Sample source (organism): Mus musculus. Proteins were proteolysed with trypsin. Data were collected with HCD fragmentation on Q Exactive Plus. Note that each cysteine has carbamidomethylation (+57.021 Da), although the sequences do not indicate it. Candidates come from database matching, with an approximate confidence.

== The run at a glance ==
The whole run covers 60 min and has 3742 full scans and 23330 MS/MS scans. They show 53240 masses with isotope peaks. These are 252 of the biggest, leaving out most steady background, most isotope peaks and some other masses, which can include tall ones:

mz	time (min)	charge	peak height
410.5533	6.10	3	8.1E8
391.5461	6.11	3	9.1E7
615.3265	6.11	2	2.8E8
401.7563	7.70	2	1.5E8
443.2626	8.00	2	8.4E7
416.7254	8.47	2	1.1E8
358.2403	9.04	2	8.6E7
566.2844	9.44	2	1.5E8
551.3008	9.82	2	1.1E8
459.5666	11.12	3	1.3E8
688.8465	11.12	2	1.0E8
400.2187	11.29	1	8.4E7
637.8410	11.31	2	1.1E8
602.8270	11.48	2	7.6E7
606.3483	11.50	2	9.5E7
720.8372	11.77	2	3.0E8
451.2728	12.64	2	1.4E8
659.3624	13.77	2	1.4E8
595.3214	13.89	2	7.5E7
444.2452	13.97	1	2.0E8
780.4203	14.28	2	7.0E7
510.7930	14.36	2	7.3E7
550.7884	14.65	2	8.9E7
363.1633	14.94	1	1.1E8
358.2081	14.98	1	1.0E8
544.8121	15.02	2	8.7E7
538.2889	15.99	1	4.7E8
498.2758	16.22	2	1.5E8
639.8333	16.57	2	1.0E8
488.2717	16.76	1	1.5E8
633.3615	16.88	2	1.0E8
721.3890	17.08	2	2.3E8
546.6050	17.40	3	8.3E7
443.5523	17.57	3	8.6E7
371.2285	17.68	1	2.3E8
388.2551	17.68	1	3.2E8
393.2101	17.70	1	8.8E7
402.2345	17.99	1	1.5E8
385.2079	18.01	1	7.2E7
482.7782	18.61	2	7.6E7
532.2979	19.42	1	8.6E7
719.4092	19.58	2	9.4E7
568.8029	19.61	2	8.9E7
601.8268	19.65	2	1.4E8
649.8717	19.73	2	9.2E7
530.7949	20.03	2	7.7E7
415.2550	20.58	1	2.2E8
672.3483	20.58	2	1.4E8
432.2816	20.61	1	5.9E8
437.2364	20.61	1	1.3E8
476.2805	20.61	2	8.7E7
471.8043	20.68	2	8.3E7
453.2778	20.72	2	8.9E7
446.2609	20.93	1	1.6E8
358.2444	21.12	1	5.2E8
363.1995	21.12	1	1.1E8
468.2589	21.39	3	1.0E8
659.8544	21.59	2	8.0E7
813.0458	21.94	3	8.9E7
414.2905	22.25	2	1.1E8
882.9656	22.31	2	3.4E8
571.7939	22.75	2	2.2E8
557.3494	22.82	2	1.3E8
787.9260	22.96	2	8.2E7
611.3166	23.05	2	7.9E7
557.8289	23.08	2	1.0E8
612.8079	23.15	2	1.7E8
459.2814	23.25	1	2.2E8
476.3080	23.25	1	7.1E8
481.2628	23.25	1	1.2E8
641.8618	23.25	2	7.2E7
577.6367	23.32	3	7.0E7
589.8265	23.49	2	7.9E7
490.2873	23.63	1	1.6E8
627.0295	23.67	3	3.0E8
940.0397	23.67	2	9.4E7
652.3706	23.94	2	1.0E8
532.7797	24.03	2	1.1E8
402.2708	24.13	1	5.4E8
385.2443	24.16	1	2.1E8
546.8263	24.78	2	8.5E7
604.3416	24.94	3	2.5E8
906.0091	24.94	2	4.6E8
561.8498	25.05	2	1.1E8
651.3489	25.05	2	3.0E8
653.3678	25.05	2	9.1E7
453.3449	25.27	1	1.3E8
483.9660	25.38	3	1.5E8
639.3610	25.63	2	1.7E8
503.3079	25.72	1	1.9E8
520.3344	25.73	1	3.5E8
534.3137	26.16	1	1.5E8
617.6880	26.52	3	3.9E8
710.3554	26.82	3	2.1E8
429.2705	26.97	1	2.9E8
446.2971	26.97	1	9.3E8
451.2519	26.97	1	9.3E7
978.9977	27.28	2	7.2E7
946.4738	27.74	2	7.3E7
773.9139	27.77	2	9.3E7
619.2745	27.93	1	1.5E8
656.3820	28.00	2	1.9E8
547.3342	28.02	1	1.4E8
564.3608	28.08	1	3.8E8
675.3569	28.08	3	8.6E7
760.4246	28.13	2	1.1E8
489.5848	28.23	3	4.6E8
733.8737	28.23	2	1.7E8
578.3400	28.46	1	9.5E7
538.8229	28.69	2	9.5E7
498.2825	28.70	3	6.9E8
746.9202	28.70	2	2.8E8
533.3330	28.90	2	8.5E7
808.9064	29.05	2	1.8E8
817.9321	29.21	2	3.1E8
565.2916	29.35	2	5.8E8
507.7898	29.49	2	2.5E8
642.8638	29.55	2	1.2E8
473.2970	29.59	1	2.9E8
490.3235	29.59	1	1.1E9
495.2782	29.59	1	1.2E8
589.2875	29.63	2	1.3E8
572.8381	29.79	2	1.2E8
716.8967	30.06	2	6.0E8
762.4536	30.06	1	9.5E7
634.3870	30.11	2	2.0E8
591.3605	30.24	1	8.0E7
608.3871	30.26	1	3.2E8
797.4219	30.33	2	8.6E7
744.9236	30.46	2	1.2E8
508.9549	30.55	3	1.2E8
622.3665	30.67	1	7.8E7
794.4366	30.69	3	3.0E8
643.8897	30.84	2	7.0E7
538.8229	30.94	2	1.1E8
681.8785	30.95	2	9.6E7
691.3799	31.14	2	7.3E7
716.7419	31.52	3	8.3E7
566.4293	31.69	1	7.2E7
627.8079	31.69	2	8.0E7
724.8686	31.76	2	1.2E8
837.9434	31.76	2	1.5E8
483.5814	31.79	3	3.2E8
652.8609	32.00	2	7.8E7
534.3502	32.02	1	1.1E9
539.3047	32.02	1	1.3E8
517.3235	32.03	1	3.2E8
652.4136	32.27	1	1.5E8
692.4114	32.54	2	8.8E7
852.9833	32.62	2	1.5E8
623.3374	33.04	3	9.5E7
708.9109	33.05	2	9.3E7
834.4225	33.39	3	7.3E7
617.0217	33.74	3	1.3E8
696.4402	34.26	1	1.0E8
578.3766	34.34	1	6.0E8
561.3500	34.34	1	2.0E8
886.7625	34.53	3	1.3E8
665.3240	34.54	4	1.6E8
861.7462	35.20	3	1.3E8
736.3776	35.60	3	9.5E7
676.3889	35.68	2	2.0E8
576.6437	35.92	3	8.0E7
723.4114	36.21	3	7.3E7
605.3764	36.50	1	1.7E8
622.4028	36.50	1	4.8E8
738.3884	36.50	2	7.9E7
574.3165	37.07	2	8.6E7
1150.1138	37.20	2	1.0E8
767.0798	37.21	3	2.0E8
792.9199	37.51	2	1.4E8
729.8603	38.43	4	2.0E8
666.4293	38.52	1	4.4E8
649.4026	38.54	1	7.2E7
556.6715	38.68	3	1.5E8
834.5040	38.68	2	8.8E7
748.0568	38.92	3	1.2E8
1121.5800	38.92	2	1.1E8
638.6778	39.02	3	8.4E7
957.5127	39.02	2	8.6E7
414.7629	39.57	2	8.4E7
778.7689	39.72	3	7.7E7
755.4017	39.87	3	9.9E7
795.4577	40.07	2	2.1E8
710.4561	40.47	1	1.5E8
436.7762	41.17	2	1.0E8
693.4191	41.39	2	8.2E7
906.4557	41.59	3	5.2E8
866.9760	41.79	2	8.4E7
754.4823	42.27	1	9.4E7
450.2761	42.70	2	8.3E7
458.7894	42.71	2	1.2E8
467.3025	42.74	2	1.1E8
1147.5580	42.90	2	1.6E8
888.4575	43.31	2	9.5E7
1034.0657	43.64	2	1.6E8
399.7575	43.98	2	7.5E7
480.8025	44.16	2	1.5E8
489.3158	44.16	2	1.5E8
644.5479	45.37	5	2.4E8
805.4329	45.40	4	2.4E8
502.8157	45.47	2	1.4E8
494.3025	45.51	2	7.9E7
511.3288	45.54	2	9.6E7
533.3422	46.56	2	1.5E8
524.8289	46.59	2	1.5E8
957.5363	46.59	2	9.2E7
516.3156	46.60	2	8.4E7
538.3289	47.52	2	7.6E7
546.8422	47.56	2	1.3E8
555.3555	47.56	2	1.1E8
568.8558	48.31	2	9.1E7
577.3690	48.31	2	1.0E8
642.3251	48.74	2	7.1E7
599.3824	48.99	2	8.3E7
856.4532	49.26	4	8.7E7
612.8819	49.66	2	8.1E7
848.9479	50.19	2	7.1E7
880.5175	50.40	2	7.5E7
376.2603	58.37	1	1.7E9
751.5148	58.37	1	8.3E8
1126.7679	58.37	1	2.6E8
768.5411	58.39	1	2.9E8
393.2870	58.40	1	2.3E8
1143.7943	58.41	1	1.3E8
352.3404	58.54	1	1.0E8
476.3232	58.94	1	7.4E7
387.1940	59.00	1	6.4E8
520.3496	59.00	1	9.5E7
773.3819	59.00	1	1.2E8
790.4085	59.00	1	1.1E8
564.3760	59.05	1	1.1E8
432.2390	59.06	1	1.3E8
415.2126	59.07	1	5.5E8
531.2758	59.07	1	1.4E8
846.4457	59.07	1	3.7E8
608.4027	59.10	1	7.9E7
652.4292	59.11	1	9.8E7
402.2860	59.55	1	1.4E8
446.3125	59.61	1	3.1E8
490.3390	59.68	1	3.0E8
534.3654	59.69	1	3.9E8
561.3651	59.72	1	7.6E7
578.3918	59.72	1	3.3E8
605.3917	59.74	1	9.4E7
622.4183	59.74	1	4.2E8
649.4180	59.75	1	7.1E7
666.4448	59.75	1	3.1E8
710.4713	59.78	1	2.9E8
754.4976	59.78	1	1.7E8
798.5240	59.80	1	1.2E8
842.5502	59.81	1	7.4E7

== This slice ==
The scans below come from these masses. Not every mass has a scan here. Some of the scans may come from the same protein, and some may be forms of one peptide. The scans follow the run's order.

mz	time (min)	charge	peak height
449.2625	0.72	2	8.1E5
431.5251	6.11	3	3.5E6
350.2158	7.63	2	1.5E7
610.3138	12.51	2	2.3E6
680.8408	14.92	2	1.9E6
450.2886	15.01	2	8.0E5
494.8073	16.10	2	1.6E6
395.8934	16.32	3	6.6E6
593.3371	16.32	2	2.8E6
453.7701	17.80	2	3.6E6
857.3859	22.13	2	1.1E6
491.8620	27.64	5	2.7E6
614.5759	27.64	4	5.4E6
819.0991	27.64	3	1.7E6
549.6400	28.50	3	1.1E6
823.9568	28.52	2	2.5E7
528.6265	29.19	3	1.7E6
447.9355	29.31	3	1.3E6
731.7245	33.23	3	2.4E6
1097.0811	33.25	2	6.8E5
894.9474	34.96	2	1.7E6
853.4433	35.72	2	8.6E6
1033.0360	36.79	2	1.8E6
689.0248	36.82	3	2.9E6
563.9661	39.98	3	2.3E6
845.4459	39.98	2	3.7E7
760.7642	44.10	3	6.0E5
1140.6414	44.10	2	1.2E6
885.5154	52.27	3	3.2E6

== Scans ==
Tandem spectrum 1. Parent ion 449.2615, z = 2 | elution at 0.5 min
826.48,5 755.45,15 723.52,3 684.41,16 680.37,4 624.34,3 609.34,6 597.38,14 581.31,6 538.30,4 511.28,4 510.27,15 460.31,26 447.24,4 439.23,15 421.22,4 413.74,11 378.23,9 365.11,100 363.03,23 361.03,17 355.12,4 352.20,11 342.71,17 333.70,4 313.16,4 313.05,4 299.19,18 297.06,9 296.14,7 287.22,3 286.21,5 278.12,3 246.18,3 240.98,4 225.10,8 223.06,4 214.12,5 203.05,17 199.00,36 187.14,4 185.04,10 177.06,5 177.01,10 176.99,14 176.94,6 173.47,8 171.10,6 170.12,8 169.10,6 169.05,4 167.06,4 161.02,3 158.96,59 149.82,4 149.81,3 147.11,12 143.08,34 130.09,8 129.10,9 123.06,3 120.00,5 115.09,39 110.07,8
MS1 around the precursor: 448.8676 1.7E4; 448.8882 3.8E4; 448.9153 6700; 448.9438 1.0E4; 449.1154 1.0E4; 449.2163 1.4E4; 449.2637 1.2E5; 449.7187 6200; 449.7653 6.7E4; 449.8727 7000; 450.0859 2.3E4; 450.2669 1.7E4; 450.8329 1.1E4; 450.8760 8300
Explained peaks:
115.09 → a2
143.08 → b2
460.31 → y3
299.19 → y4 2+
342.71 → y5 2+
684.41 → y5
755.45 → y6
510.27 → internal ASHK[hydroxyisobutyryl]
597.38 → y4
147.11 → y1
413.74 → y7 2+
378.23 → y6 2+
129.10 → y1-H2O
130.09 → y1-NH3
110.07 → imm. H
296.14 → internal ASH
826.48 → y7
214.12 → b3
333.70 → y5-H2O 2+
538.30 → internal SHK[hydroxyisobutyryl]V
246.18 → y2
Candidates: {"AAASHK[hydroxyisobutyryl]VK": "90%"}
Protein: Serine/threonine-protein phosphatase 2A 65 kDa regulatory subunit A alpha isoform (Ppp2r1a, Q76MZ3)

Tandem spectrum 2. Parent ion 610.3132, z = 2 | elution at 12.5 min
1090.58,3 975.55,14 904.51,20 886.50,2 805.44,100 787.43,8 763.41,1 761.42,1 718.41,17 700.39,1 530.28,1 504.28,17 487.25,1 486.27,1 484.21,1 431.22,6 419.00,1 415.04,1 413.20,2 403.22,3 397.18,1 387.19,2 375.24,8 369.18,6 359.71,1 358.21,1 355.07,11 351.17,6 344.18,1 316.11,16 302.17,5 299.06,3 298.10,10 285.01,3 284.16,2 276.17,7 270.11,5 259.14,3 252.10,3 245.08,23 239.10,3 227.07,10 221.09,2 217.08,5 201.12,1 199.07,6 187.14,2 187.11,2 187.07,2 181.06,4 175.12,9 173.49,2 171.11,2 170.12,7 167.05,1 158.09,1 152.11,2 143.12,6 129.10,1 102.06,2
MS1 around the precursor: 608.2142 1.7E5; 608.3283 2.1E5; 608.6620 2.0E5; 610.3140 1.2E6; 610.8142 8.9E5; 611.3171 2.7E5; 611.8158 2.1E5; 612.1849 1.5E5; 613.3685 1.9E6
Explained peaks:
805.44 → y6
245.08 → b2
904.51 → y7
504.28 → y4
718.41 → y5
316.11 → b3
975.55 → y8
227.07 → b2-H2O
298.10 → b3-H2O
175.12 → y1
375.24 → y3
787.43 → y6-H2O
276.17 → y2
143.12 → internal AV-CO
431.22 → internal SK[hydroxyisobutyryl]E
302.17 → internal SK[hydroxyisobutyryl]
217.08 → a2
1090.58 → y9
259.14 → y2-NH3
403.22 → y6 2+
102.06 → a1
187.07 → internal DA
284.16 → internal SK[hydroxyisobutyryl]-H2O
886.50 → y7-H2O
187.11 → internal VS
413.20 → internal SK[hydroxyisobutyryl]E-H2O
171.11 → internal AV
486.27 → y4-H2O
530.28 → internal VSK[hydroxyisobutyryl]E
484.21 → b5-H2O
397.18 → b4-H2O
201.12 → internal VT
344.18 → internal K[hydroxyisobutyryl]E
359.71 → y5 2+
158.09 → y1-NH3
487.25 → y4-NH3
358.21 → y3-NH3
Candidates: {"EDAVSK[hydroxyisobutyryl]EVTR": "90%"}
Protein: Translocon-associated protein subunit gamma (Ssr3, Q9DCF9)

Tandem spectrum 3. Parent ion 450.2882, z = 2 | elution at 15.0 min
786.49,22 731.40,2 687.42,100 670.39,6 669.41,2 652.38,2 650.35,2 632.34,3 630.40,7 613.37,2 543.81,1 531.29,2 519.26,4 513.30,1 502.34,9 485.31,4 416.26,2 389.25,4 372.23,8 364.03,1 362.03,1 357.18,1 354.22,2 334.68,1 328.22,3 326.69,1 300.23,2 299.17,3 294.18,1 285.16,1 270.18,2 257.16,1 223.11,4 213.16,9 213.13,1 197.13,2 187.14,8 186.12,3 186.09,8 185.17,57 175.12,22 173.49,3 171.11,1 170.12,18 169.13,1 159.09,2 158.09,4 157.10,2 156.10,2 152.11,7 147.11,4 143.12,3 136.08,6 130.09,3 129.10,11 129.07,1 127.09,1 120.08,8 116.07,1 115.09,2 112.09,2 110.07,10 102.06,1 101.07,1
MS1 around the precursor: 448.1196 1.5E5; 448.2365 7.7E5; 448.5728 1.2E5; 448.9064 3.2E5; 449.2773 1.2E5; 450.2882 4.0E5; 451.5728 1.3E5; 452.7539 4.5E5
Explained peaks:
687.42 → y5
185.17 → a2
175.12 → y1
786.49 → y6
129.10 → internal VG-CO
502.34 → y3
213.16 → b2
372.23 → y2-NH3
186.09 → internal GQ
630.40 → y4
670.39 → y5-NH3
389.25 → y2
485.31 → y3-NH3
158.09 → y1-NH3
299.17 → internal GQL
328.22 → internal LK[hydroxyisobutyryl]
270.18 → b3
613.37 → y4-NH3
300.23 → internal LK[hydroxyisobutyryl]-CO
112.09 → imm. R-NH3
157.10 → internal VG
285.16 → internal VGQ
101.07 → imm. Q
513.30 → internal GQLK[hydroxyisobutyryl]
Candidates: {"LVGQLK[hydroxyisobutyryl]R": "90%"}
Protein: 5'-deoxynucleotidase HDDC2 (Hddc2, Q3SXD3)

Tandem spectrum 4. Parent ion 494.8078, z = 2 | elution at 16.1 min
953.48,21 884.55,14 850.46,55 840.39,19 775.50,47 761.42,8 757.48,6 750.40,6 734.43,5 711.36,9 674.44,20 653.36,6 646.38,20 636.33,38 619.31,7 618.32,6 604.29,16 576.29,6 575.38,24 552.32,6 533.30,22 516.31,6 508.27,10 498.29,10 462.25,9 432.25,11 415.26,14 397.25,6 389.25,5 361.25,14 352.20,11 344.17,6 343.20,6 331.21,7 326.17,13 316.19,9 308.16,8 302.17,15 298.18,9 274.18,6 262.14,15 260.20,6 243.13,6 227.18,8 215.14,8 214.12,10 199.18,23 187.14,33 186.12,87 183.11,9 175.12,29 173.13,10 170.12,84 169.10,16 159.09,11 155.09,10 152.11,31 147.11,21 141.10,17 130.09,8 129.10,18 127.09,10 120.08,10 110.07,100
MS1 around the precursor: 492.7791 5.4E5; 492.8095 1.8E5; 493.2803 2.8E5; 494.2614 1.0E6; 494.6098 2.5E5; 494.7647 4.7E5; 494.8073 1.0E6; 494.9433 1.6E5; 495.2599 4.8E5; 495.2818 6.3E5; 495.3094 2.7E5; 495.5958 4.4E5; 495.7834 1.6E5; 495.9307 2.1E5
Explained peaks:
186.12 → a2
775.50 → y6
575.38 → y4
147.11 → y1
674.44 → y5
129.10 → y1-H2O
415.26 → internal TVK[hydroxyisobutyryl]
361.25 → y3
214.12 → b2
130.09 → y1-NH3
757.48 → y6-H2O
516.31 → internal TVK[hydroxyisobutyryl]T
397.25 → internal TVK[hydroxyisobutyryl]-H2O
260.20 → y2
Candidates: {"NVTVK[hydroxyisobutyryl]TIK": "90%"}
Protein: Nucleosome assembly protein 1-like 4 (Nap1l4, Q78ZA7)

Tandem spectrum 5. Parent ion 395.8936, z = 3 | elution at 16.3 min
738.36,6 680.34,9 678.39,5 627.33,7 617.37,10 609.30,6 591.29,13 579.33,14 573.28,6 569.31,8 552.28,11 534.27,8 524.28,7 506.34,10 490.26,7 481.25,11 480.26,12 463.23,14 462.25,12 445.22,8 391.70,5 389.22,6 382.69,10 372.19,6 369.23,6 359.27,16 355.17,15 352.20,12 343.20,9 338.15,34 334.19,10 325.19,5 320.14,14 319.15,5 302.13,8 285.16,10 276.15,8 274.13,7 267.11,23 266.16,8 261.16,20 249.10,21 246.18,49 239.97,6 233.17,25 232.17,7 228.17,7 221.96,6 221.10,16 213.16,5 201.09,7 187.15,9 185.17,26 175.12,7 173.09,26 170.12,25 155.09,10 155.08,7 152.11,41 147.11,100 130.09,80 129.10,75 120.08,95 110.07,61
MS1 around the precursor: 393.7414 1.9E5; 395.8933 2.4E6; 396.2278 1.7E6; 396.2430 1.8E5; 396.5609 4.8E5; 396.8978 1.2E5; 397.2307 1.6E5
Explained peaks:
147.11 → y1
120.08 → imm. F
130.09 → y1-NH3
129.10 → y1-H2O
110.07 → imm. H
246.18 → y2
338.15 → b3
185.17 → internal LV-CO
173.09 → a2
233.17 → internal FL-CO
267.11 → internal EH
249.10 → internal EH-H2O
261.16 → internal FL
359.27 → y3
320.14 → b3-H2O
463.23 → internal EHK[hydroxyisobutyryl]-H2O
352.20 → internal HK[hydroxyisobutyryl]
480.26 → internal HK[hydroxyisobutyryl]Q
552.28 → b4
481.25 → internal EHK[hydroxyisobutyryl]
617.37 → y5-NH3
506.34 → y4
343.20 → internal K[hydroxyisobutyryl]Q
680.34 → b5
534.27 → b4-H2O
201.09 → b2
524.28 → a4
627.33 → internal HK[hydroxyisobutyryl]QF
490.26 → internal K[hydroxyisobutyryl]QF
228.17 → y2-H2O
389.22 → internal QFL
609.30 → internal EHK[hydroxyisobutyryl]Q
213.16 → internal LV
Candidates: {"AEHK[hydroxyisobutyryl]QFLVK": "90%"}
Protein: Serine/threonine-protein phosphatase 2A 56 kDa regulatory subunit epsilon isoform (Ppp2r5e, Q61151)

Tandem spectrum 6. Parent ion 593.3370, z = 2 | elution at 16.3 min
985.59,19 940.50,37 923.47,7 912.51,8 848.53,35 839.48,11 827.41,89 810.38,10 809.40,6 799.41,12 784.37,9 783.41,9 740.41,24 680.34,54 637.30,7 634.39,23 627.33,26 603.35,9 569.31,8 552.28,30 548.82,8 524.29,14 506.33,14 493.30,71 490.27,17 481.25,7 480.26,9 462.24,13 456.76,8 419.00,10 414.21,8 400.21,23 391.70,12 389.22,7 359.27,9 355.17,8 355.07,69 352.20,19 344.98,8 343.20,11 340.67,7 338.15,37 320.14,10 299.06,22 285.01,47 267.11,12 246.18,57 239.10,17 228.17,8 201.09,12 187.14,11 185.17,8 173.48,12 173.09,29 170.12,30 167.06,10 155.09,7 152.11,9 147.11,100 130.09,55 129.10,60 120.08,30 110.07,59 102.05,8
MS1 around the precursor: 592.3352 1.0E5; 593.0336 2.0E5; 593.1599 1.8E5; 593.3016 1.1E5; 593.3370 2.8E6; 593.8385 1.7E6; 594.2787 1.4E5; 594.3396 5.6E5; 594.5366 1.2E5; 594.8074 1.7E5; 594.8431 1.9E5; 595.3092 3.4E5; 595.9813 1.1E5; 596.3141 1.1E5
Same neutral mass as scan 5, in a different charge state and at about the same time. Shared peaks include scan 5's b2, b3, b4, b5, y1, y2, y3 and y4.
Explained peaks:
147.11 → y1
827.41 → b6
493.30 → y7 2+
129.10 → y1-H2O
110.07 → imm. H
246.18 → y2
130.09 → y1-NH3
680.34 → b5
940.50 → b7
338.15 → b3
848.53 → y6
120.08 → imm. F
552.28 → b4
173.09 → a2
627.33 → internal HK[hydroxyisobutyryl]QF
634.39 → y5
985.59 → y7
352.20 → internal HK[hydroxyisobutyryl]
524.29 → a4
506.33 → y4
267.11 → internal EH
799.41 → a6
201.09 → b2
343.20 → internal K[hydroxyisobutyryl]Q
320.14 → b3-H2O
810.38 → b6-NH3
359.27 → y3
603.35 → internal K[hydroxyisobutyryl]QFL
548.82 → y8-H2O 2+
102.05 → imm. E
414.21 → b6 2+
228.17 → y2-H2O
389.22 → internal QFL
340.67 → b5 2+
809.40 → b6-H2O
Candidates: {"AEHK[hydroxyisobutyryl]QFLVK": "90%"}
Protein: Serine/threonine-protein phosphatase 2A 56 kDa regulatory subunit epsilon isoform (Ppp2r5e, Q61151)

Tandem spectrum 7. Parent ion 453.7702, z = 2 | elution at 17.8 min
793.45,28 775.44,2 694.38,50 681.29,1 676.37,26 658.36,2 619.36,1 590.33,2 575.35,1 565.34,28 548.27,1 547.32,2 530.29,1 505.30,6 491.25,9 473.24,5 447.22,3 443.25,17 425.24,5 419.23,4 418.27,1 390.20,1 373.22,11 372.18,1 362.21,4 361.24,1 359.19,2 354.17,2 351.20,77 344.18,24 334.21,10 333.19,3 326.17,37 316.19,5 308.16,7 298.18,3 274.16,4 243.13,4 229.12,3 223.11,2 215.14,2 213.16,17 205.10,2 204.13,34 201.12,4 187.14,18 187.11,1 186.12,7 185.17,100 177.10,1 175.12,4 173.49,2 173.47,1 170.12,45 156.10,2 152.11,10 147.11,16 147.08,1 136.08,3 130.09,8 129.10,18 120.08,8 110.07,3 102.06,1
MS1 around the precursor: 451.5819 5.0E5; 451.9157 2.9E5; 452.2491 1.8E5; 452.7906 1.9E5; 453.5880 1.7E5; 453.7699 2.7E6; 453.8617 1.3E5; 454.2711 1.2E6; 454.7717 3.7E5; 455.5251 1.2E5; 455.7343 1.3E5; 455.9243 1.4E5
Explained peaks:
185.17 → a2
351.20 → y3
694.38 → y5
326.17 → internal EK[hydroxyisobutyryl]-H2O
204.13 → y2
565.34 → y4
793.45 → y6
676.37 → y5-H2O
344.18 → internal EK[hydroxyisobutyryl]
129.10 → y1-H2O
443.25 → internal VEK[hydroxyisobutyryl]
213.16 → b2
147.11 → y1
334.21 → internal K[hydroxyisobutyryl]F-CO
491.25 → internal EK[hydroxyisobutyryl]F
120.08 → imm. F
130.09 → y1-NH3
186.12 → y2-H2O
473.24 → internal EK[hydroxyisobutyryl]F-H2O
425.24 → internal VEK[hydroxyisobutyryl]-H2O
316.19 → internal EK[hydroxyisobutyryl]-CO
362.21 → internal K[hydroxyisobutyryl]F
419.23 → internal K[hydroxyisobutyryl]FG
201.12 → internal VE-CO
333.19 → y3-H2O
229.12 → internal VE
547.32 → y4-H2O
775.44 → y6-H2O
205.10 → internal FG
102.06 → imm. E
177.10 → internal FG-CO
187.11 → y2-NH3
548.27 → internal EK[hydroxyisobutyryl]FG
Candidates: {"LVEK[hydroxyisobutyryl]FGK": "90%"}
Protein: Serine/threonine-protein phosphatase 2A 65 kDa regulatory subunit A alpha isoform (Ppp2r1a, Q76MZ3)

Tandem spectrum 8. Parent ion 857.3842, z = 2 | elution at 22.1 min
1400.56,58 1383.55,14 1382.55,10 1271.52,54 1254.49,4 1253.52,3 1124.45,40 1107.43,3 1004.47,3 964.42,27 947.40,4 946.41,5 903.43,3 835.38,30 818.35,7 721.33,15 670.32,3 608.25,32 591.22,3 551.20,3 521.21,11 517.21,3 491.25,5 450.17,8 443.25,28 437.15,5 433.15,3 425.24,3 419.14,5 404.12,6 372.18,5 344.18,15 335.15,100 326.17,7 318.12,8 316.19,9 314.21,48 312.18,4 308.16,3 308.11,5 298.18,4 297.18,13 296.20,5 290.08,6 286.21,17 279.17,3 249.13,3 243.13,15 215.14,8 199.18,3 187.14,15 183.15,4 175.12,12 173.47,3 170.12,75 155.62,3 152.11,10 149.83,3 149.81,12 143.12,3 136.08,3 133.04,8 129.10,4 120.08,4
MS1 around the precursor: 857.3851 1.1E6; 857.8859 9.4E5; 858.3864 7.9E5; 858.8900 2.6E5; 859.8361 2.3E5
Explained peaks:
335.15 → y2
1400.56 → y11
1271.52 → y10
314.21 → b2
1124.45 → y9
608.25 → y5
835.38 → y7
443.25 → b3
964.42 → y8
286.21 → a2
344.18 → internal K[hydroxyisobutyryl]E
721.33 → y6
1383.55 → y11-H2O isotope
297.18 → b2-NH3
175.12 → y1
521.21 → y4
1382.55 → y11-H2O
316.19 → internal K[hydroxyisobutyryl]E-CO
133.04 → imm. C(cam)
450.17 → y3
318.12 → y2-NH3
818.35 → y7-NH3
326.17 → internal K[hydroxyisobutyryl]E-H2O
404.12 → internal CEN
290.08 → internal CE
308.11 → internal FC
491.25 → internal K[hydroxyisobutyryl]EF
296.20 → b2-H2O
419.14 → internal EFC-H2O
437.15 → internal EFC
946.41 → y8-H2O
1254.49 → y10-NH3
120.08 → imm. F
591.22 → y5-NH3
425.24 → b3-H2O
517.21 → internal CENL
433.15 → y3-NH3
1107.43 → y9-NH3
1253.52 → y10-H2O
Candidates: {"VK[hydroxyisobutyryl]EFCENLSADCR": "90%"}
Protein: Serine/threonine-protein phosphatase 2A 65 kDa regulatory subunit A alpha isoform (Ppp2r1a, Q76MZ3)

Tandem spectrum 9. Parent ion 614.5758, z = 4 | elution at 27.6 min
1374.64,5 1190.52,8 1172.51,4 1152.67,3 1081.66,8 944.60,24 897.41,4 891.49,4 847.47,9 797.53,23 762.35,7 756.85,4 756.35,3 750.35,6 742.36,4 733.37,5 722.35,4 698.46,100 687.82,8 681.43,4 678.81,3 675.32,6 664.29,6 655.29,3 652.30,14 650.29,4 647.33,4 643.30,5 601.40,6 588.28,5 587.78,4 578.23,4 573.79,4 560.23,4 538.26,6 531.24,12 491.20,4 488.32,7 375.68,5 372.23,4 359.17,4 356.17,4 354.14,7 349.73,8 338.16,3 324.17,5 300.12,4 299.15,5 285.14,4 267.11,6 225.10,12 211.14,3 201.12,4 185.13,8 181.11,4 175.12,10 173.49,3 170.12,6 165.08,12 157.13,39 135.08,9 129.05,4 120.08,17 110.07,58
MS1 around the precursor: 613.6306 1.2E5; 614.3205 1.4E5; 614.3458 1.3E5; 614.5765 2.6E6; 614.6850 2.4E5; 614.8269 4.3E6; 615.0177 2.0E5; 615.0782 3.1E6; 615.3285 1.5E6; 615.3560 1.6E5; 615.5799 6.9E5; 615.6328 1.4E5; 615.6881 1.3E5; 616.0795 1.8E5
Explained peaks:
698.46 → y5
110.07 → imm. H
157.13 → a2
944.60 → y7
797.53 → y6
120.08 → imm. F
652.30 → b12 2+
225.10 → internal SH
531.24 → b10 2+
175.12 → y1
847.47 → y14 2+
349.73 → y5 2+
687.82 → b13 2+
185.13 → b2
1081.66 → y8
762.35 → b7
354.14 → internal SHE
488.32 → y3
675.32 → b6
601.40 → y4
538.26 → b5
267.11 → internal HE
643.30 → b12-H2O 2+
1374.64 → b13
588.28 → b11 2+ isotope
372.23 → y2-NH3
285.14 → internal HF
681.43 → y5-NH3
491.20 → internal SHEH
587.78 → b11 2+
647.33 → a6
201.12 → internal IS
756.85 → b14 2+ isotope
356.17 → internal AHF
756.35 → b14 2+
678.81 → b13-H2O 2+
211.14 → internal PL
338.16 → b6 2+
Candidates: {"AISHEHSPSDLEAHFVPLVK[hydroxyisobutyryl]R": "90%"}
Protein: Serine/threonine-protein phosphatase 2A 65 kDa regulatory subunit A alpha isoform (Ppp2r1a, Q76MZ3)

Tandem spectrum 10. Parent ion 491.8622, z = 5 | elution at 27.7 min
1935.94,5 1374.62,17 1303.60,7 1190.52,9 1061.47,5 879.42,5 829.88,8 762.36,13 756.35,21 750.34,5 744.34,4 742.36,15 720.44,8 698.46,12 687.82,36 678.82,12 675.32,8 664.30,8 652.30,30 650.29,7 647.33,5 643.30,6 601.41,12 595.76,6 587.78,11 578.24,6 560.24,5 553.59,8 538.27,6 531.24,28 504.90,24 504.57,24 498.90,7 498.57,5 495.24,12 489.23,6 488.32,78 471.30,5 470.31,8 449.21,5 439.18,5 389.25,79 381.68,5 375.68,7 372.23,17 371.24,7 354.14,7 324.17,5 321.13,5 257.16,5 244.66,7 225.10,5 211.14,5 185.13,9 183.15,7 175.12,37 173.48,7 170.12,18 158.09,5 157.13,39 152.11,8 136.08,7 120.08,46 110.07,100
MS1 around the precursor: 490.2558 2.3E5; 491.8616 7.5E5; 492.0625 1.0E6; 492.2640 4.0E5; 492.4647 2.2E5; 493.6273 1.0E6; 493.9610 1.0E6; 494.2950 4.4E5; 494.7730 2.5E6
The same neutral mass as scan 9, at another charge and at about the same time. Shared peaks include that scan's b12 2+, b13, b13 2+, b14 2+, y1, y3, y4 and y5.
Explained peaks:
110.07 → imm. H
389.25 → y2
488.32 → y3
120.08 → imm. F
157.13 → a2
175.12 → y1
687.82 → b13 2+
652.30 → b12 2+
531.24 → b10 2+
504.90 → b14 3+ isotope
504.57 → b14 3+
756.35 → b14 2+
372.23 → y2-NH3
1374.62 → b13
762.36 → b7
698.46 → y5
601.41 → y4
678.82 → b13-H2O 2+
587.78 → b11 2+
185.13 → b2
553.59 → b15 3+
829.88 → b15 2+
470.31 → y3-H2O
675.32 → b6
183.15 → internal PL-CO
371.24 → y2-H2O
354.14 → internal SHE
244.66 → y3 2+
1303.60 → b12
643.30 → b12-H2O 2+
538.27 → b5
1061.47 → b10
211.14 → internal PL
879.42 → b16 2+
381.68 → b7 2+
158.09 → y1-NH3
647.33 → a6
225.10 → internal SH
744.34 → b7-H2O
Candidates: {"AISHEHSPSDLEAHFVPLVK[hydroxyisobutyryl]R": "90%"}
Protein: Serine/threonine-protein phosphatase 2A 65 kDa regulatory subunit A alpha isoform (Ppp2r1a, Q76MZ3)

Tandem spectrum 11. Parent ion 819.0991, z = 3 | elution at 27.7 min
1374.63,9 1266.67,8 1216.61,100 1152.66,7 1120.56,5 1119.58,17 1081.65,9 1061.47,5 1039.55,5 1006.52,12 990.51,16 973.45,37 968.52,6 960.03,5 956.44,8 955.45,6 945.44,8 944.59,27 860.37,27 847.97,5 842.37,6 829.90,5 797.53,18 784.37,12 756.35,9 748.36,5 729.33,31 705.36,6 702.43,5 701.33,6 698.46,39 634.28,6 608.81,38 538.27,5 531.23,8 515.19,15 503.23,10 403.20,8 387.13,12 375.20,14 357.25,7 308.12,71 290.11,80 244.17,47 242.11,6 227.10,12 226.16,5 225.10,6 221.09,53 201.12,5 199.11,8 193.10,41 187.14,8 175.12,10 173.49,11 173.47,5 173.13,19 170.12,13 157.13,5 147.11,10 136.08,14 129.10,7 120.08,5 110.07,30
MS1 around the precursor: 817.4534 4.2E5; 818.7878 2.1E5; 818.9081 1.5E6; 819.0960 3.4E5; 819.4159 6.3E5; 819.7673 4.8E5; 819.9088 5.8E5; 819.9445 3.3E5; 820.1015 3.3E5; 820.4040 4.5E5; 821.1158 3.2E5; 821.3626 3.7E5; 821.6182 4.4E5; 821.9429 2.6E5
Explained peaks:
244.17 → a3
698.46 → y5
110.07 → imm. H
944.59 → y7
797.53 → y6
175.12 → y1
1081.65 → y8
1374.63 → b13
756.35 → b14 2+
531.23 → b10 2+
157.13 → a2
538.27 → b5
1061.47 → b10
120.08 → imm. F
Candidates: {"AISHEHSPSDLEAHFVPLVK[hydroxyisobutyryl]R": "40%", "none of these": "60%"}
Protein: Serine/threonine-protein phosphatase 2A 65 kDa regulatory subunit A alpha isoform (Ppp2r1a, Q76MZ3), if the peptide is right

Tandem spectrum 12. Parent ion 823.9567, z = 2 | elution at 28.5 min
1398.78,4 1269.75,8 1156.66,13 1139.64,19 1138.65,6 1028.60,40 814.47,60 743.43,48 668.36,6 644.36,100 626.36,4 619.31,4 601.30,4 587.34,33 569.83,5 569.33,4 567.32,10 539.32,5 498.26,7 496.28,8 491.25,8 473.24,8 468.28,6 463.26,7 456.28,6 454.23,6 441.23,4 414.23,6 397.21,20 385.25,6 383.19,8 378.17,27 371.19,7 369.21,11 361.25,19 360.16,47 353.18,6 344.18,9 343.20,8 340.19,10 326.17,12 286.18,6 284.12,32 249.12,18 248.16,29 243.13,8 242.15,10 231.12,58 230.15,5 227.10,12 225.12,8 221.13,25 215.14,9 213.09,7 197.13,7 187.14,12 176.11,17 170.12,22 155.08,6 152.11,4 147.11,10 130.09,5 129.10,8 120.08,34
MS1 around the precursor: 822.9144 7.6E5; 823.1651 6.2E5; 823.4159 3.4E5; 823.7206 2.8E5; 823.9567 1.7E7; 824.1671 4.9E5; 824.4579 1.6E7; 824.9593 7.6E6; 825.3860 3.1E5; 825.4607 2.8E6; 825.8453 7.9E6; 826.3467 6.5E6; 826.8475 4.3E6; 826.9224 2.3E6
Explained peaks:
644.36 → y6
814.47 → y8
231.12 → b2-H2O
743.43 → y7
360.16 → b3-H2O
1028.60 → y9
120.08 → imm. F
587.34 → y5
284.12 → internal GPE
248.16 → y2
378.17 → b3
221.13 → a2
397.21 → internal GPEI
361.25 → y3
1139.64 → y10-NH3
249.12 → b2
1156.66 → y10
187.14 → internal IT-CO
227.10 → internal PE
326.17 → internal TEL-H2O
340.19 → internal PEI
147.11 → y1
242.15 → internal LQ
344.18 → internal TEL
215.14 → internal IT
1269.75 → y11
491.25 → b4
129.10 → y1-H2O
343.20 → internal QK[hydroxyisobutyryl]
225.12 → internal EL-H2O
473.24 → b4-H2O
383.19 → internal VGPE
243.13 → internal EL
197.13 → internal IT-H2O
463.26 → a4
371.19 → internal ELQ
414.23 → internal QK[hydroxyisobutyryl]A
385.25 → internal K[hydroxyisobutyryl]AV
353.18 → internal ELQ-H2O
286.18 → internal K[hydroxyisobutyryl]A
456.28 → internal LQK[hydroxyisobutyryl]
1138.65 → y10-H2O
155.08 → internal GP
569.83 → y10-H2O 2+
230.15 → y2-H2O
130.09 → y1-NH3
441.23 → internal PEIT
569.33 → y5-H2O
1398.78 → y12
626.36 → y6-H2O
601.30 → b5-H2O
619.31 → b5
Candidates: {"FTELQK[hydroxyisobutyryl]AVGPEITK": "90%"}
Protein: Serine/threonine-protein phosphatase 2A 65 kDa regulatory subunit A alpha isoform (Ppp2r1a, Q76MZ3)

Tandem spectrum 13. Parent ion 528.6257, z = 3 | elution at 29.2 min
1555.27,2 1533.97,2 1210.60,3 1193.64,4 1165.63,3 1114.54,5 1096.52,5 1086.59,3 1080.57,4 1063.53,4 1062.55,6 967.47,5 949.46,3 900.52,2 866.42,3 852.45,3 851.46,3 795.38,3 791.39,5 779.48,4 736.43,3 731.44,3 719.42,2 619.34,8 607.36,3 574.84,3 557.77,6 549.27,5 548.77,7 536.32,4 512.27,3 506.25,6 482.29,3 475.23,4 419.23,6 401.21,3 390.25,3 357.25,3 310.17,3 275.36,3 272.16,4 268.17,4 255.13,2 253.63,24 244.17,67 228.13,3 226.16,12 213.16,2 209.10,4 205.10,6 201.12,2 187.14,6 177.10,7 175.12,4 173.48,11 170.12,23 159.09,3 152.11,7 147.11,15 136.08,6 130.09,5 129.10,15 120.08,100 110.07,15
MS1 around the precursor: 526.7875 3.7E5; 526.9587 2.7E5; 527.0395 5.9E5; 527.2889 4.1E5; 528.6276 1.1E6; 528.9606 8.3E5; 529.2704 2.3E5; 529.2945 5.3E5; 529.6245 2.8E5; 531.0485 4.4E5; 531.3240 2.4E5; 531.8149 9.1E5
Explained peaks:
120.08 → imm. F
244.17 → y2
147.11 → y1
110.07 → imm. H
129.10 → y1-H2O
226.16 → y2-H2O
548.77 → b9-H2O 2+
177.10 → a2
419.23 → b3
557.77 → b9 2+
205.10 → b2
130.09 → y1-NH3
1114.54 → b9
1096.52 → b9-H2O
272.16 → internal GK[hydroxyisobutyryl]
779.48 → y7
209.10 → internal AH
1210.60 → b10-NH3
390.25 → y7 2+
159.09 → imm. W
357.25 → y3
1165.63 → y10
Candidates: {"FGK[hydroxyisobutyryl]EWAHATIIPK": "90%"}
Protein: Serine/threonine-protein phosphatase 2A 65 kDa regulatory subunit A alpha isoform (Ppp2r1a, Q76MZ3)

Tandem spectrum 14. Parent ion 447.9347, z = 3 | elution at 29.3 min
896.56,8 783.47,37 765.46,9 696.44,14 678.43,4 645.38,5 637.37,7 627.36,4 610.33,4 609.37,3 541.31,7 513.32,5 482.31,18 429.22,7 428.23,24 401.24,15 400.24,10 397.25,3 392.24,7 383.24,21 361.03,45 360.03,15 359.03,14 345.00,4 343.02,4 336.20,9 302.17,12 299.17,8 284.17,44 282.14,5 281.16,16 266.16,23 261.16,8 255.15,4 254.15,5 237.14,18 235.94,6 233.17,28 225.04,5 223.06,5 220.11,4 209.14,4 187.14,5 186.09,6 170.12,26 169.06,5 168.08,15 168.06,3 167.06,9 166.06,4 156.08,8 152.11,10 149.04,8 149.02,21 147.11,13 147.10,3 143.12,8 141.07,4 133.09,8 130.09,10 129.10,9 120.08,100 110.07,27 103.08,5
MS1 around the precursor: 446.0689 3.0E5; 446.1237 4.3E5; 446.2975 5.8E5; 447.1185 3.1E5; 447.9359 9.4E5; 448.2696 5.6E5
Explained peaks:
120.08 → imm. F
284.17 → y2
783.47 → y6
233.17 → internal LF-CO
110.07 → imm. H
428.23 → b4-H2O
266.16 → y2-H2O
383.24 → y3
482.31 → y4
237.14 → internal VH
281.16 → b3-H2O
401.24 → internal SK[hydroxyisobutyryl]V
168.08 → b2-H2O
696.44 → y5
147.11 → y1
302.17 → internal SK[hydroxyisobutyryl]
130.09 → y1-NH3
129.10 → y1-H2O
765.46 → y6-H2O
336.20 → internal VVH
299.17 → b3
261.16 → internal LF
896.56 → y7
392.24 → y6 2+
429.22 → b4-NH3
541.31 → b5-H2O
186.09 → b2
169.06 → b2-NH3
282.14 → b3-NH3
209.14 → internal VH-CO
Candidates: {"QGLFLSK[hydroxyisobutyryl]VVHK": "90%"}
Protein: Serpin B6 (Serpinb6, Q60854)

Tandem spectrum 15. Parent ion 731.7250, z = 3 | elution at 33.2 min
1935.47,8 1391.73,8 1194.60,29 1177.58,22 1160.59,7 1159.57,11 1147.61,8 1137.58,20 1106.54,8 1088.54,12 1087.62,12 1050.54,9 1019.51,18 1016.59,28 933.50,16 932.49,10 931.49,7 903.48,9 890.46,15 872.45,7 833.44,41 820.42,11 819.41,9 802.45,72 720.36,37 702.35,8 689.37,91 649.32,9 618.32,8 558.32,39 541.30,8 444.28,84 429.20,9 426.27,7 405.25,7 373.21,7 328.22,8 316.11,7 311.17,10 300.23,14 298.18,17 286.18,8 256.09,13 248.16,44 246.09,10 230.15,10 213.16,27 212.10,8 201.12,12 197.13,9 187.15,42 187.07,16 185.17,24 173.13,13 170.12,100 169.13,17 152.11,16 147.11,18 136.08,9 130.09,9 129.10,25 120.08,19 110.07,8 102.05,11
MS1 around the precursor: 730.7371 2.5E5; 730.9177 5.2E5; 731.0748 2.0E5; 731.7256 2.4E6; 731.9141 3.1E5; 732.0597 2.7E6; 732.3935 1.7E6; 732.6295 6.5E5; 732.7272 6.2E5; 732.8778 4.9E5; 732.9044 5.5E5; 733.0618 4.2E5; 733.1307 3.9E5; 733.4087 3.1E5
Explained peaks:
689.37 → y6
444.28 → y4
802.45 → y7
248.16 → y2
833.44 → b7
558.32 → y5
720.36 → b6
1016.59 → y8
129.10 → y1-H2O
1177.58 → b11
1019.51 → b9
147.11 → y1
298.18 → internal PVT
169.13 → internal PV-CO
187.07 → internal DA
890.46 → b8
300.23 → internal K[hydroxyisobutyryl]L-CO
173.13 → internal VT-CO
201.12 → internal VT
1087.62 → y9
1159.57 → b11-H2O
102.05 → imm. E
246.09 → internal MN
311.17 → internal NPV
230.15 → y2-H2O
130.09 → y1-NH3
136.08 → imm. Y
197.13 → internal PV
429.20 → internal IEDA
649.32 → b5
328.22 → internal K[hydroxyisobutyryl]L
1106.54 → b10
702.35 → b6-H2O
212.10 → internal NP
286.18 → internal AK[hydroxyisobutyryl]
541.30 → y5-NH3
373.21 → internal SAK[hydroxyisobutyryl]
316.11 → internal EDA
872.45 → b8-H2O
426.27 → y4-H2O
405.25 → b3
Candidates: {"KYIEDAIGESAK[hydroxyisobutyryl]LMNPVTK": "90%"}
Protein: Vesicular glutamate transporter 1 (Slc17a7, Q3TXX4)

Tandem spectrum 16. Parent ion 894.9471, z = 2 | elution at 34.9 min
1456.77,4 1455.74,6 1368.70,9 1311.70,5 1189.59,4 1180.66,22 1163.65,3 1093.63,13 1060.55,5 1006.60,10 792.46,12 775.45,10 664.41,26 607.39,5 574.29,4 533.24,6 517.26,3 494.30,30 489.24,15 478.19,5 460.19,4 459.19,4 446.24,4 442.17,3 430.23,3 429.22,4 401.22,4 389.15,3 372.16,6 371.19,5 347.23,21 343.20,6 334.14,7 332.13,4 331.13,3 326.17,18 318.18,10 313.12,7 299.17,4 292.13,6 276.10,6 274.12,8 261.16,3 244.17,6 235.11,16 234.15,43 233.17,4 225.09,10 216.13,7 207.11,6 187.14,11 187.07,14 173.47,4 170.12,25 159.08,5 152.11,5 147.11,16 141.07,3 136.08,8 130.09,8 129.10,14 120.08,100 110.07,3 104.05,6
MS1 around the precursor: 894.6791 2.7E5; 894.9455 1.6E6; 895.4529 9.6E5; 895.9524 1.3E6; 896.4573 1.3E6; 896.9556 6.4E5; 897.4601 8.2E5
Explained peaks:
120.08 → imm. F
234.15 → y2
494.30 → y4
664.41 → y6
1180.66 → y10
347.23 → y3
235.11 → internal FS
147.11 → y1
187.07 → b2
129.10 → y1-H2O
1093.63 → y9
792.46 → y7
1006.60 → y8
318.18 → internal GLF
274.12 → internal FSG-H2O
130.09 → y1-NH3
216.13 → y2-H2O
334.14 → b3
104.05 → imm. M
292.13 → internal FSG
343.20 → internal K[hydroxyisobutyryl]Q
207.11 → internal FS-CO
276.10 → internal SGM
1311.70 → y11
159.08 → a2
607.39 → y5
478.19 → b5
299.17 → internal QGL
460.19 → b5-H2O
233.17 → internal LF-CO
446.24 → internal QGLF
430.23 → internal SK[hydroxyisobutyryl]Q
517.26 → internal SSK[hydroxyisobutyryl]Q
261.16 → internal LF
Candidates: {"ADFSGMSSK[hydroxyisobutyryl]QGLFLSK": "90%"}
Protein: Serpin B6 (Serpinb6, Q60854)

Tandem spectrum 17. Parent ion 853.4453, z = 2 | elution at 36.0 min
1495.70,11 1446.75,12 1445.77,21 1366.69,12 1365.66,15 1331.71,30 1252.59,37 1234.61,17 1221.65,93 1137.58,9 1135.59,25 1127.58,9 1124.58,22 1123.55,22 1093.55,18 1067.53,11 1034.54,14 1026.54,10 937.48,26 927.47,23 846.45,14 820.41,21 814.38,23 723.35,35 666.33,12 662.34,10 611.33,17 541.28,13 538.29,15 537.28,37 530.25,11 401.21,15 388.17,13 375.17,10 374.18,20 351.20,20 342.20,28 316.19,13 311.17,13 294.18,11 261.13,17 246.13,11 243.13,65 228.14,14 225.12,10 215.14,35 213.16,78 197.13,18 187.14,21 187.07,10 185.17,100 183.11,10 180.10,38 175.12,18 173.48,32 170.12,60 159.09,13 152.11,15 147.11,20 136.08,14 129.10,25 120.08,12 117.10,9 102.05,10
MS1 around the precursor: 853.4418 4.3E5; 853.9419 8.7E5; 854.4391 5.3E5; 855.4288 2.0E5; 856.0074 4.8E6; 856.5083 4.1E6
Explained peaks:
1331.71 → y10
1135.59 → y8
820.41 → y6
1445.77 → y11
175.12 → y1
197.13 → b2-CH4SO
261.13 → b2
1034.54 → y7
159.09 → imm. W
311.17 → b3-CH4SO
120.08 → imm. F
375.17 → b3
Candidates: {"LM[Oxidation]NPVTK[hydroxyisobutyryl]FNTPWR": "40%", "none of these": "60%"}
Protein: Vesicular glutamate transporter 1 (Slc17a7, Q3TXX4), if the peptide is right

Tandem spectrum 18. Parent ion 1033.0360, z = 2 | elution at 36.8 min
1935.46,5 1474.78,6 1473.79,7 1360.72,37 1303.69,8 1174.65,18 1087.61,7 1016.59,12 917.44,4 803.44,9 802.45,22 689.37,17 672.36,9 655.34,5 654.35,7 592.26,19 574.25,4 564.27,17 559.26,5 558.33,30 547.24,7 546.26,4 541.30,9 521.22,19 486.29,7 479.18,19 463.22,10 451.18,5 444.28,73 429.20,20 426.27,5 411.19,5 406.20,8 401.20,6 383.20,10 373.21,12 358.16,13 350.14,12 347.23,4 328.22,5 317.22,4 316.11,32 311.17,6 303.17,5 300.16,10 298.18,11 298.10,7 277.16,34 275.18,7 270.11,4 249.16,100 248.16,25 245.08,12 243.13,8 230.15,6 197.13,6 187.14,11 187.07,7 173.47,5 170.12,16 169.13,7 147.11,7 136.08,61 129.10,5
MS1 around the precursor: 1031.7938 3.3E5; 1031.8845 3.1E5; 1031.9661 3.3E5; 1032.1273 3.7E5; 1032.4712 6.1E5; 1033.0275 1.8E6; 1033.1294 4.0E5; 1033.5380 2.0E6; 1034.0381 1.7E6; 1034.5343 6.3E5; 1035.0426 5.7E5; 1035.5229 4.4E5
Against scan 15, the neutral mass is about 128.10 Da lighter. Shared peaks include that scan's y1, y2, y4, y5, y6, y7, y8 and y9. Moved by the same mass: that scan's b3 to 277.16 (b2 here), b5 to 521.22 (b4 here), b6 to 592.26 (b5 here).
Explained peaks:
249.16 → a2
444.28 → y4
136.08 → imm. Y
1360.72 → y12
277.16 → b2
316.11 → internal EDA
558.33 → y5
248.16 → y2
802.45 → y7
429.20 → internal IEDA
592.26 → b5
521.22 → b4
1174.65 → y10
689.37 → y6
564.27 → a5
358.16 → internal IED
245.08 → internal ED
1016.59 → y8
373.21 → internal SAK[hydroxyisobutyryl]
298.18 → internal PVT
300.16 → internal DAI
541.30 → y5-NH3
406.20 → b3
243.13 → internal IE
1303.69 → y11
169.13 → internal PV-CO
1473.79 → y13
1087.61 → y9
187.07 → internal DA
298.10 → internal EDA-H2O
147.11 → y1
486.29 → internal SAK[hydroxyisobutyryl]L
230.15 → y2-H2O
197.13 → internal PV
311.17 → internal NPV
426.27 → y4-H2O
328.22 → internal K[hydroxyisobutyryl]L
129.10 → y1-H2O
347.23 → y3
574.25 → b5-H2O
Candidates: {"YIEDAIGESAK[hydroxyisobutyryl]LMNPVTK": "90%"}
Protein: Vesicular glutamate transporter 1 (Slc17a7, Q3TXX4)

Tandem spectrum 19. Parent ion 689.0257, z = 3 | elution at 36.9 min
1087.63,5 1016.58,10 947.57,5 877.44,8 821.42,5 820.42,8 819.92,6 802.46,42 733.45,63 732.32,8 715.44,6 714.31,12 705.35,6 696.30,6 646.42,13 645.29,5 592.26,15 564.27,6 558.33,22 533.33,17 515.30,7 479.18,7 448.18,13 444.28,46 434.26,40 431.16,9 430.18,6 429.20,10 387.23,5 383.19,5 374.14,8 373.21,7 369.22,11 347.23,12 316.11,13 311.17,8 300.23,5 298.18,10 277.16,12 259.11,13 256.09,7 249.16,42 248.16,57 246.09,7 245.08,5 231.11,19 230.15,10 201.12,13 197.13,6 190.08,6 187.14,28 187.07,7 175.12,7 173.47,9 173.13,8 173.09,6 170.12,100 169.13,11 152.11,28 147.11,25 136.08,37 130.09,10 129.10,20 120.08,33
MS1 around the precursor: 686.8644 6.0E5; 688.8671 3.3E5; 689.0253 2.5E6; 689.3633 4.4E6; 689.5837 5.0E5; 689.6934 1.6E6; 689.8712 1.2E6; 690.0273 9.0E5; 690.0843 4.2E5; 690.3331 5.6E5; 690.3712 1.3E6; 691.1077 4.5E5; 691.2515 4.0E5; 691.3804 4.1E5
The same neutral mass as scan 18, at another charge and at about the same time. A modification may sit on another residue here, which would move the fragments between the two sites. Shared peaks include scan 18's b5, y1, y2, y3, y4, y5, y8 and y9.
Explained peaks:
248.16 → y2
444.28 → y4
249.16 → a2
136.08 → imm. Y
147.11 → y1
558.33 → y5
129.10 → y1-H2O
592.26 → b5
316.11 → internal EDA
277.16 → b2
347.23 → y3
1016.58 → y8
298.18 → internal PVT
230.15 → y2-H2O
429.20 → internal IEDA
130.09 → y1-NH3
311.17 → internal NPV
564.27 → a5
705.35 → b6
1087.63 → y9
Candidates: {"YIEDAIGESAK[Butyryl]LM[Oxidation]NPVTK": "90%"}
Protein: Vesicular glutamate transporter 1 (Slc17a7, Q3TXX4)

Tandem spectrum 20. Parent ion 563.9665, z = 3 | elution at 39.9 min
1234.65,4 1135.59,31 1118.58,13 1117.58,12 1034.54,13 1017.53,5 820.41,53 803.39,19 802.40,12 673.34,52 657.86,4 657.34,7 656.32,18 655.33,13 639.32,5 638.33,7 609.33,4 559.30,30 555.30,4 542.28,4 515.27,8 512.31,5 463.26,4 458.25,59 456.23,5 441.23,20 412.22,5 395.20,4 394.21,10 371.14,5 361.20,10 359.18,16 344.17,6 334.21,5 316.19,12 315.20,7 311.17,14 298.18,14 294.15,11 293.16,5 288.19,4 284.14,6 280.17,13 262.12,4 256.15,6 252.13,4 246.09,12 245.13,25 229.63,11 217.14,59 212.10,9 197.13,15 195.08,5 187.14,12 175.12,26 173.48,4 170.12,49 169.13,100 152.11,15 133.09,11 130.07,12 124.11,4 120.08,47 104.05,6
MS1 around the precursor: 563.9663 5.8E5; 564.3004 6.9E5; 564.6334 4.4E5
Explained peaks:
169.13 → internal PV-CO
217.14 → a2
458.25 → y3
820.41 → y6
673.34 → y5
120.08 → imm. F
1135.59 → y8
559.30 → y4
175.12 → y1
245.13 → b2
441.23 → y3-NH3
803.39 → y6-NH3
656.32 → y5-NH3
359.18 → b3
197.13 → internal PV
298.18 → internal PVT
311.17 → internal NPV
1118.58 → y8-NH3
655.33 → y5-H2O
280.17 → internal PVT-H2O
1034.54 → y7
802.40 → y6-H2O
246.09 → internal MN
1117.58 → y8-H2O
316.19 → internal TK[hydroxyisobutyryl]
229.63 → y3 2+
361.20 → y2
212.10 → internal NP
638.33 → b6-H2O
284.14 → internal PW
344.17 → y2-NH3
104.05 → imm. M
256.15 → internal PW-CO
412.22 → internal NPVT
456.23 → b4
512.31 → internal PVTK[hydroxyisobutyryl]
639.32 → b6-NH3
463.26 → internal TK[hydroxyisobutyryl]F
1234.65 → y9
262.12 → internal FN
288.19 → internal TK[hydroxyisobutyryl]-CO
555.30 → b5
Candidates: {"LMNPVTK[hydroxyisobutyryl]FNTPWR": "90%"}
Protein: Vesicular glutamate transporter 1 (Slc17a7, Q3TXX4)

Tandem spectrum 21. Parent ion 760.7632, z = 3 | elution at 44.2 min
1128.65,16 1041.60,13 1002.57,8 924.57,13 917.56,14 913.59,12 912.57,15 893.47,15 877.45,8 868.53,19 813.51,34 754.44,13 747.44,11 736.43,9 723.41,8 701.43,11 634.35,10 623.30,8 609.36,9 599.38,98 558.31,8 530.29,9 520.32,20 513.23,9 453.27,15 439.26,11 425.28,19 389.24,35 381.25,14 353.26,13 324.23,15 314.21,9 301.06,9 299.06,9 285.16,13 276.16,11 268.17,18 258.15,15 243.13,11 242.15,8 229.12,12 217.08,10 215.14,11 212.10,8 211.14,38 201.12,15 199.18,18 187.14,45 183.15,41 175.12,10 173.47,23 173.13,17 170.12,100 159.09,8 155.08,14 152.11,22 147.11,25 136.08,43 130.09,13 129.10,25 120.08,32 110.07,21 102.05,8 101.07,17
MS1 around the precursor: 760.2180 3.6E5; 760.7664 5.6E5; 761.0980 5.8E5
Explained peaks:
599.38 → y5
389.24 → y3
813.51 → y6
129.10 → y1-H2O
147.11 → y1
425.28 → internal K[hydroxyisobutyryl]PI
268.17 → b3
101.07 → imm. Q
1128.65 → y9
912.57 → y7
453.27 → internal PILE
324.23 → internal PIL
258.15 → y2-H2O
893.47 → b9-H2O
381.25 → b4
353.26 → a4
130.09 → y1-NH3
276.16 → y2
439.26 → internal PILD
609.36 → b6
723.41 → b7
102.05 → imm. E
Candidates: {"IGPILDNSTLQSEVK[hydroxyisobutyryl]PILEK": "90%"}
Protein: Serine/threonine-protein phosphatase 2A 65 kDa regulatory subunit A alpha isoform (Ppp2r1a, Q76MZ3)

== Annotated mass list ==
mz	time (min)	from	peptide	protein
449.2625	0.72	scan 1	AAASHK[hydroxyisobutyryl]VK	Ppp2r1a
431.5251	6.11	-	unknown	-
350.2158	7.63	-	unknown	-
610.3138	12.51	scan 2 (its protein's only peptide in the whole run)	EDAVSK[hydroxyisobutyryl]EVTR	Ssr3 (rests on one peptide)
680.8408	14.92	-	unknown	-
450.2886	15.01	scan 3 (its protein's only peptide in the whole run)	LVGQLK[hydroxyisobutyryl]R	Hddc2 (rests on one peptide)
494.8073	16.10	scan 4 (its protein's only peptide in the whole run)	NVTVK[hydroxyisobutyryl]TIK	Nap1l4 (rests on one peptide)
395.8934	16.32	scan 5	AEHK[hydroxyisobutyryl]QFLVK	Ppp2r5e
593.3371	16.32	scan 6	AEHK[hydroxyisobutyryl]QFLVK	Ppp2r5e
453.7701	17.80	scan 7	LVEK[hydroxyisobutyryl]FGK	Ppp2r1a
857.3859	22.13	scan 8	VK[hydroxyisobutyryl]EFCENLSADCR	Ppp2r1a
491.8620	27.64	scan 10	AISHEHSPSDLEAHFVPLVK[hydroxyisobutyryl]R	Ppp2r1a
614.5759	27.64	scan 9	AISHEHSPSDLEAHFVPLVK[hydroxyisobutyryl]R	Ppp2r1a
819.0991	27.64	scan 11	AISHEHSPSDLEAHFVPLVK[hydroxyisobutyryl]R (only a guess)	Ppp2r1a, if the peptide is right
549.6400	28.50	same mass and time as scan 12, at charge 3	FTELQK[hydroxyisobutyryl]AVGPEITK	Ppp2r1a
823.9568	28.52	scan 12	FTELQK[hydroxyisobutyryl]AVGPEITK	Ppp2r1a
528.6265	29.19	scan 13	FGK[hydroxyisobutyryl]EWAHATIIPK	Ppp2r1a
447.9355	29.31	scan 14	QGLFLSK[hydroxyisobutyryl]VVHK	Serpinb6
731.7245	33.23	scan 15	KYIEDAIGESAK[hydroxyisobutyryl]LMNPVTK	Slc17a7
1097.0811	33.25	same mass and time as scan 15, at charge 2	KYIEDAIGESAK[hydroxyisobutyryl]LMNPVTK	Slc17a7
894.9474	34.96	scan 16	ADFSGMSSK[hydroxyisobutyryl]QGLFLSK	Serpinb6
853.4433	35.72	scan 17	LM[Oxidation]NPVTK[hydroxyisobutyryl]FNTPWR (only a guess)	Slc17a7, if the peptide is right
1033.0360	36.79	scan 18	YIEDAIGESAK[hydroxyisobutyryl]LMNPVTK	Slc17a7
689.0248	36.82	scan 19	YIEDAIGESAK[Butyryl]LM[Oxidation]NPVTK	Slc17a7
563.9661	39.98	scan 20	LMNPVTK[hydroxyisobutyryl]FNTPWR	Slc17a7
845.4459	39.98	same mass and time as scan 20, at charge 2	LMNPVTK[hydroxyisobutyryl]FNTPWR	Slc17a7
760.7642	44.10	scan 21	IGPILDNSTLQSEVK[hydroxyisobutyryl]PILEK	Ppp2r1a
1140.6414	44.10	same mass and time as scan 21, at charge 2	IGPILDNSTLQSEVK[hydroxyisobutyryl]PILEK	Ppp2r1a
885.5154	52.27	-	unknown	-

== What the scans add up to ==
- Scans 1, 7, 8, 9, 10, 12, 13 and 21: 7 peptides of Serine/threonine-protein phosphatase 2A 65 kDa regulatory subunit A alpha isoform (Ppp2r1a, Q76MZ3). These scans cover residues 114-134, 267-280, 300-318, 469-485 and 547-566 of its 589 residues. Scan 11 may belong here too.
- Scans 14 and 16: 2 peptides of Serpin B6 (Serpinb6, Q60854). These scans cover residues 301-320 of its 378 residues.
- Scans 15, 18, 19 and 20: 3 peptides of Vesicular glutamate transporter 1 (Slc17a7, Q3TXX4). These scans cover residues 272-296 of its 560 residues. Scan 17 may belong here too.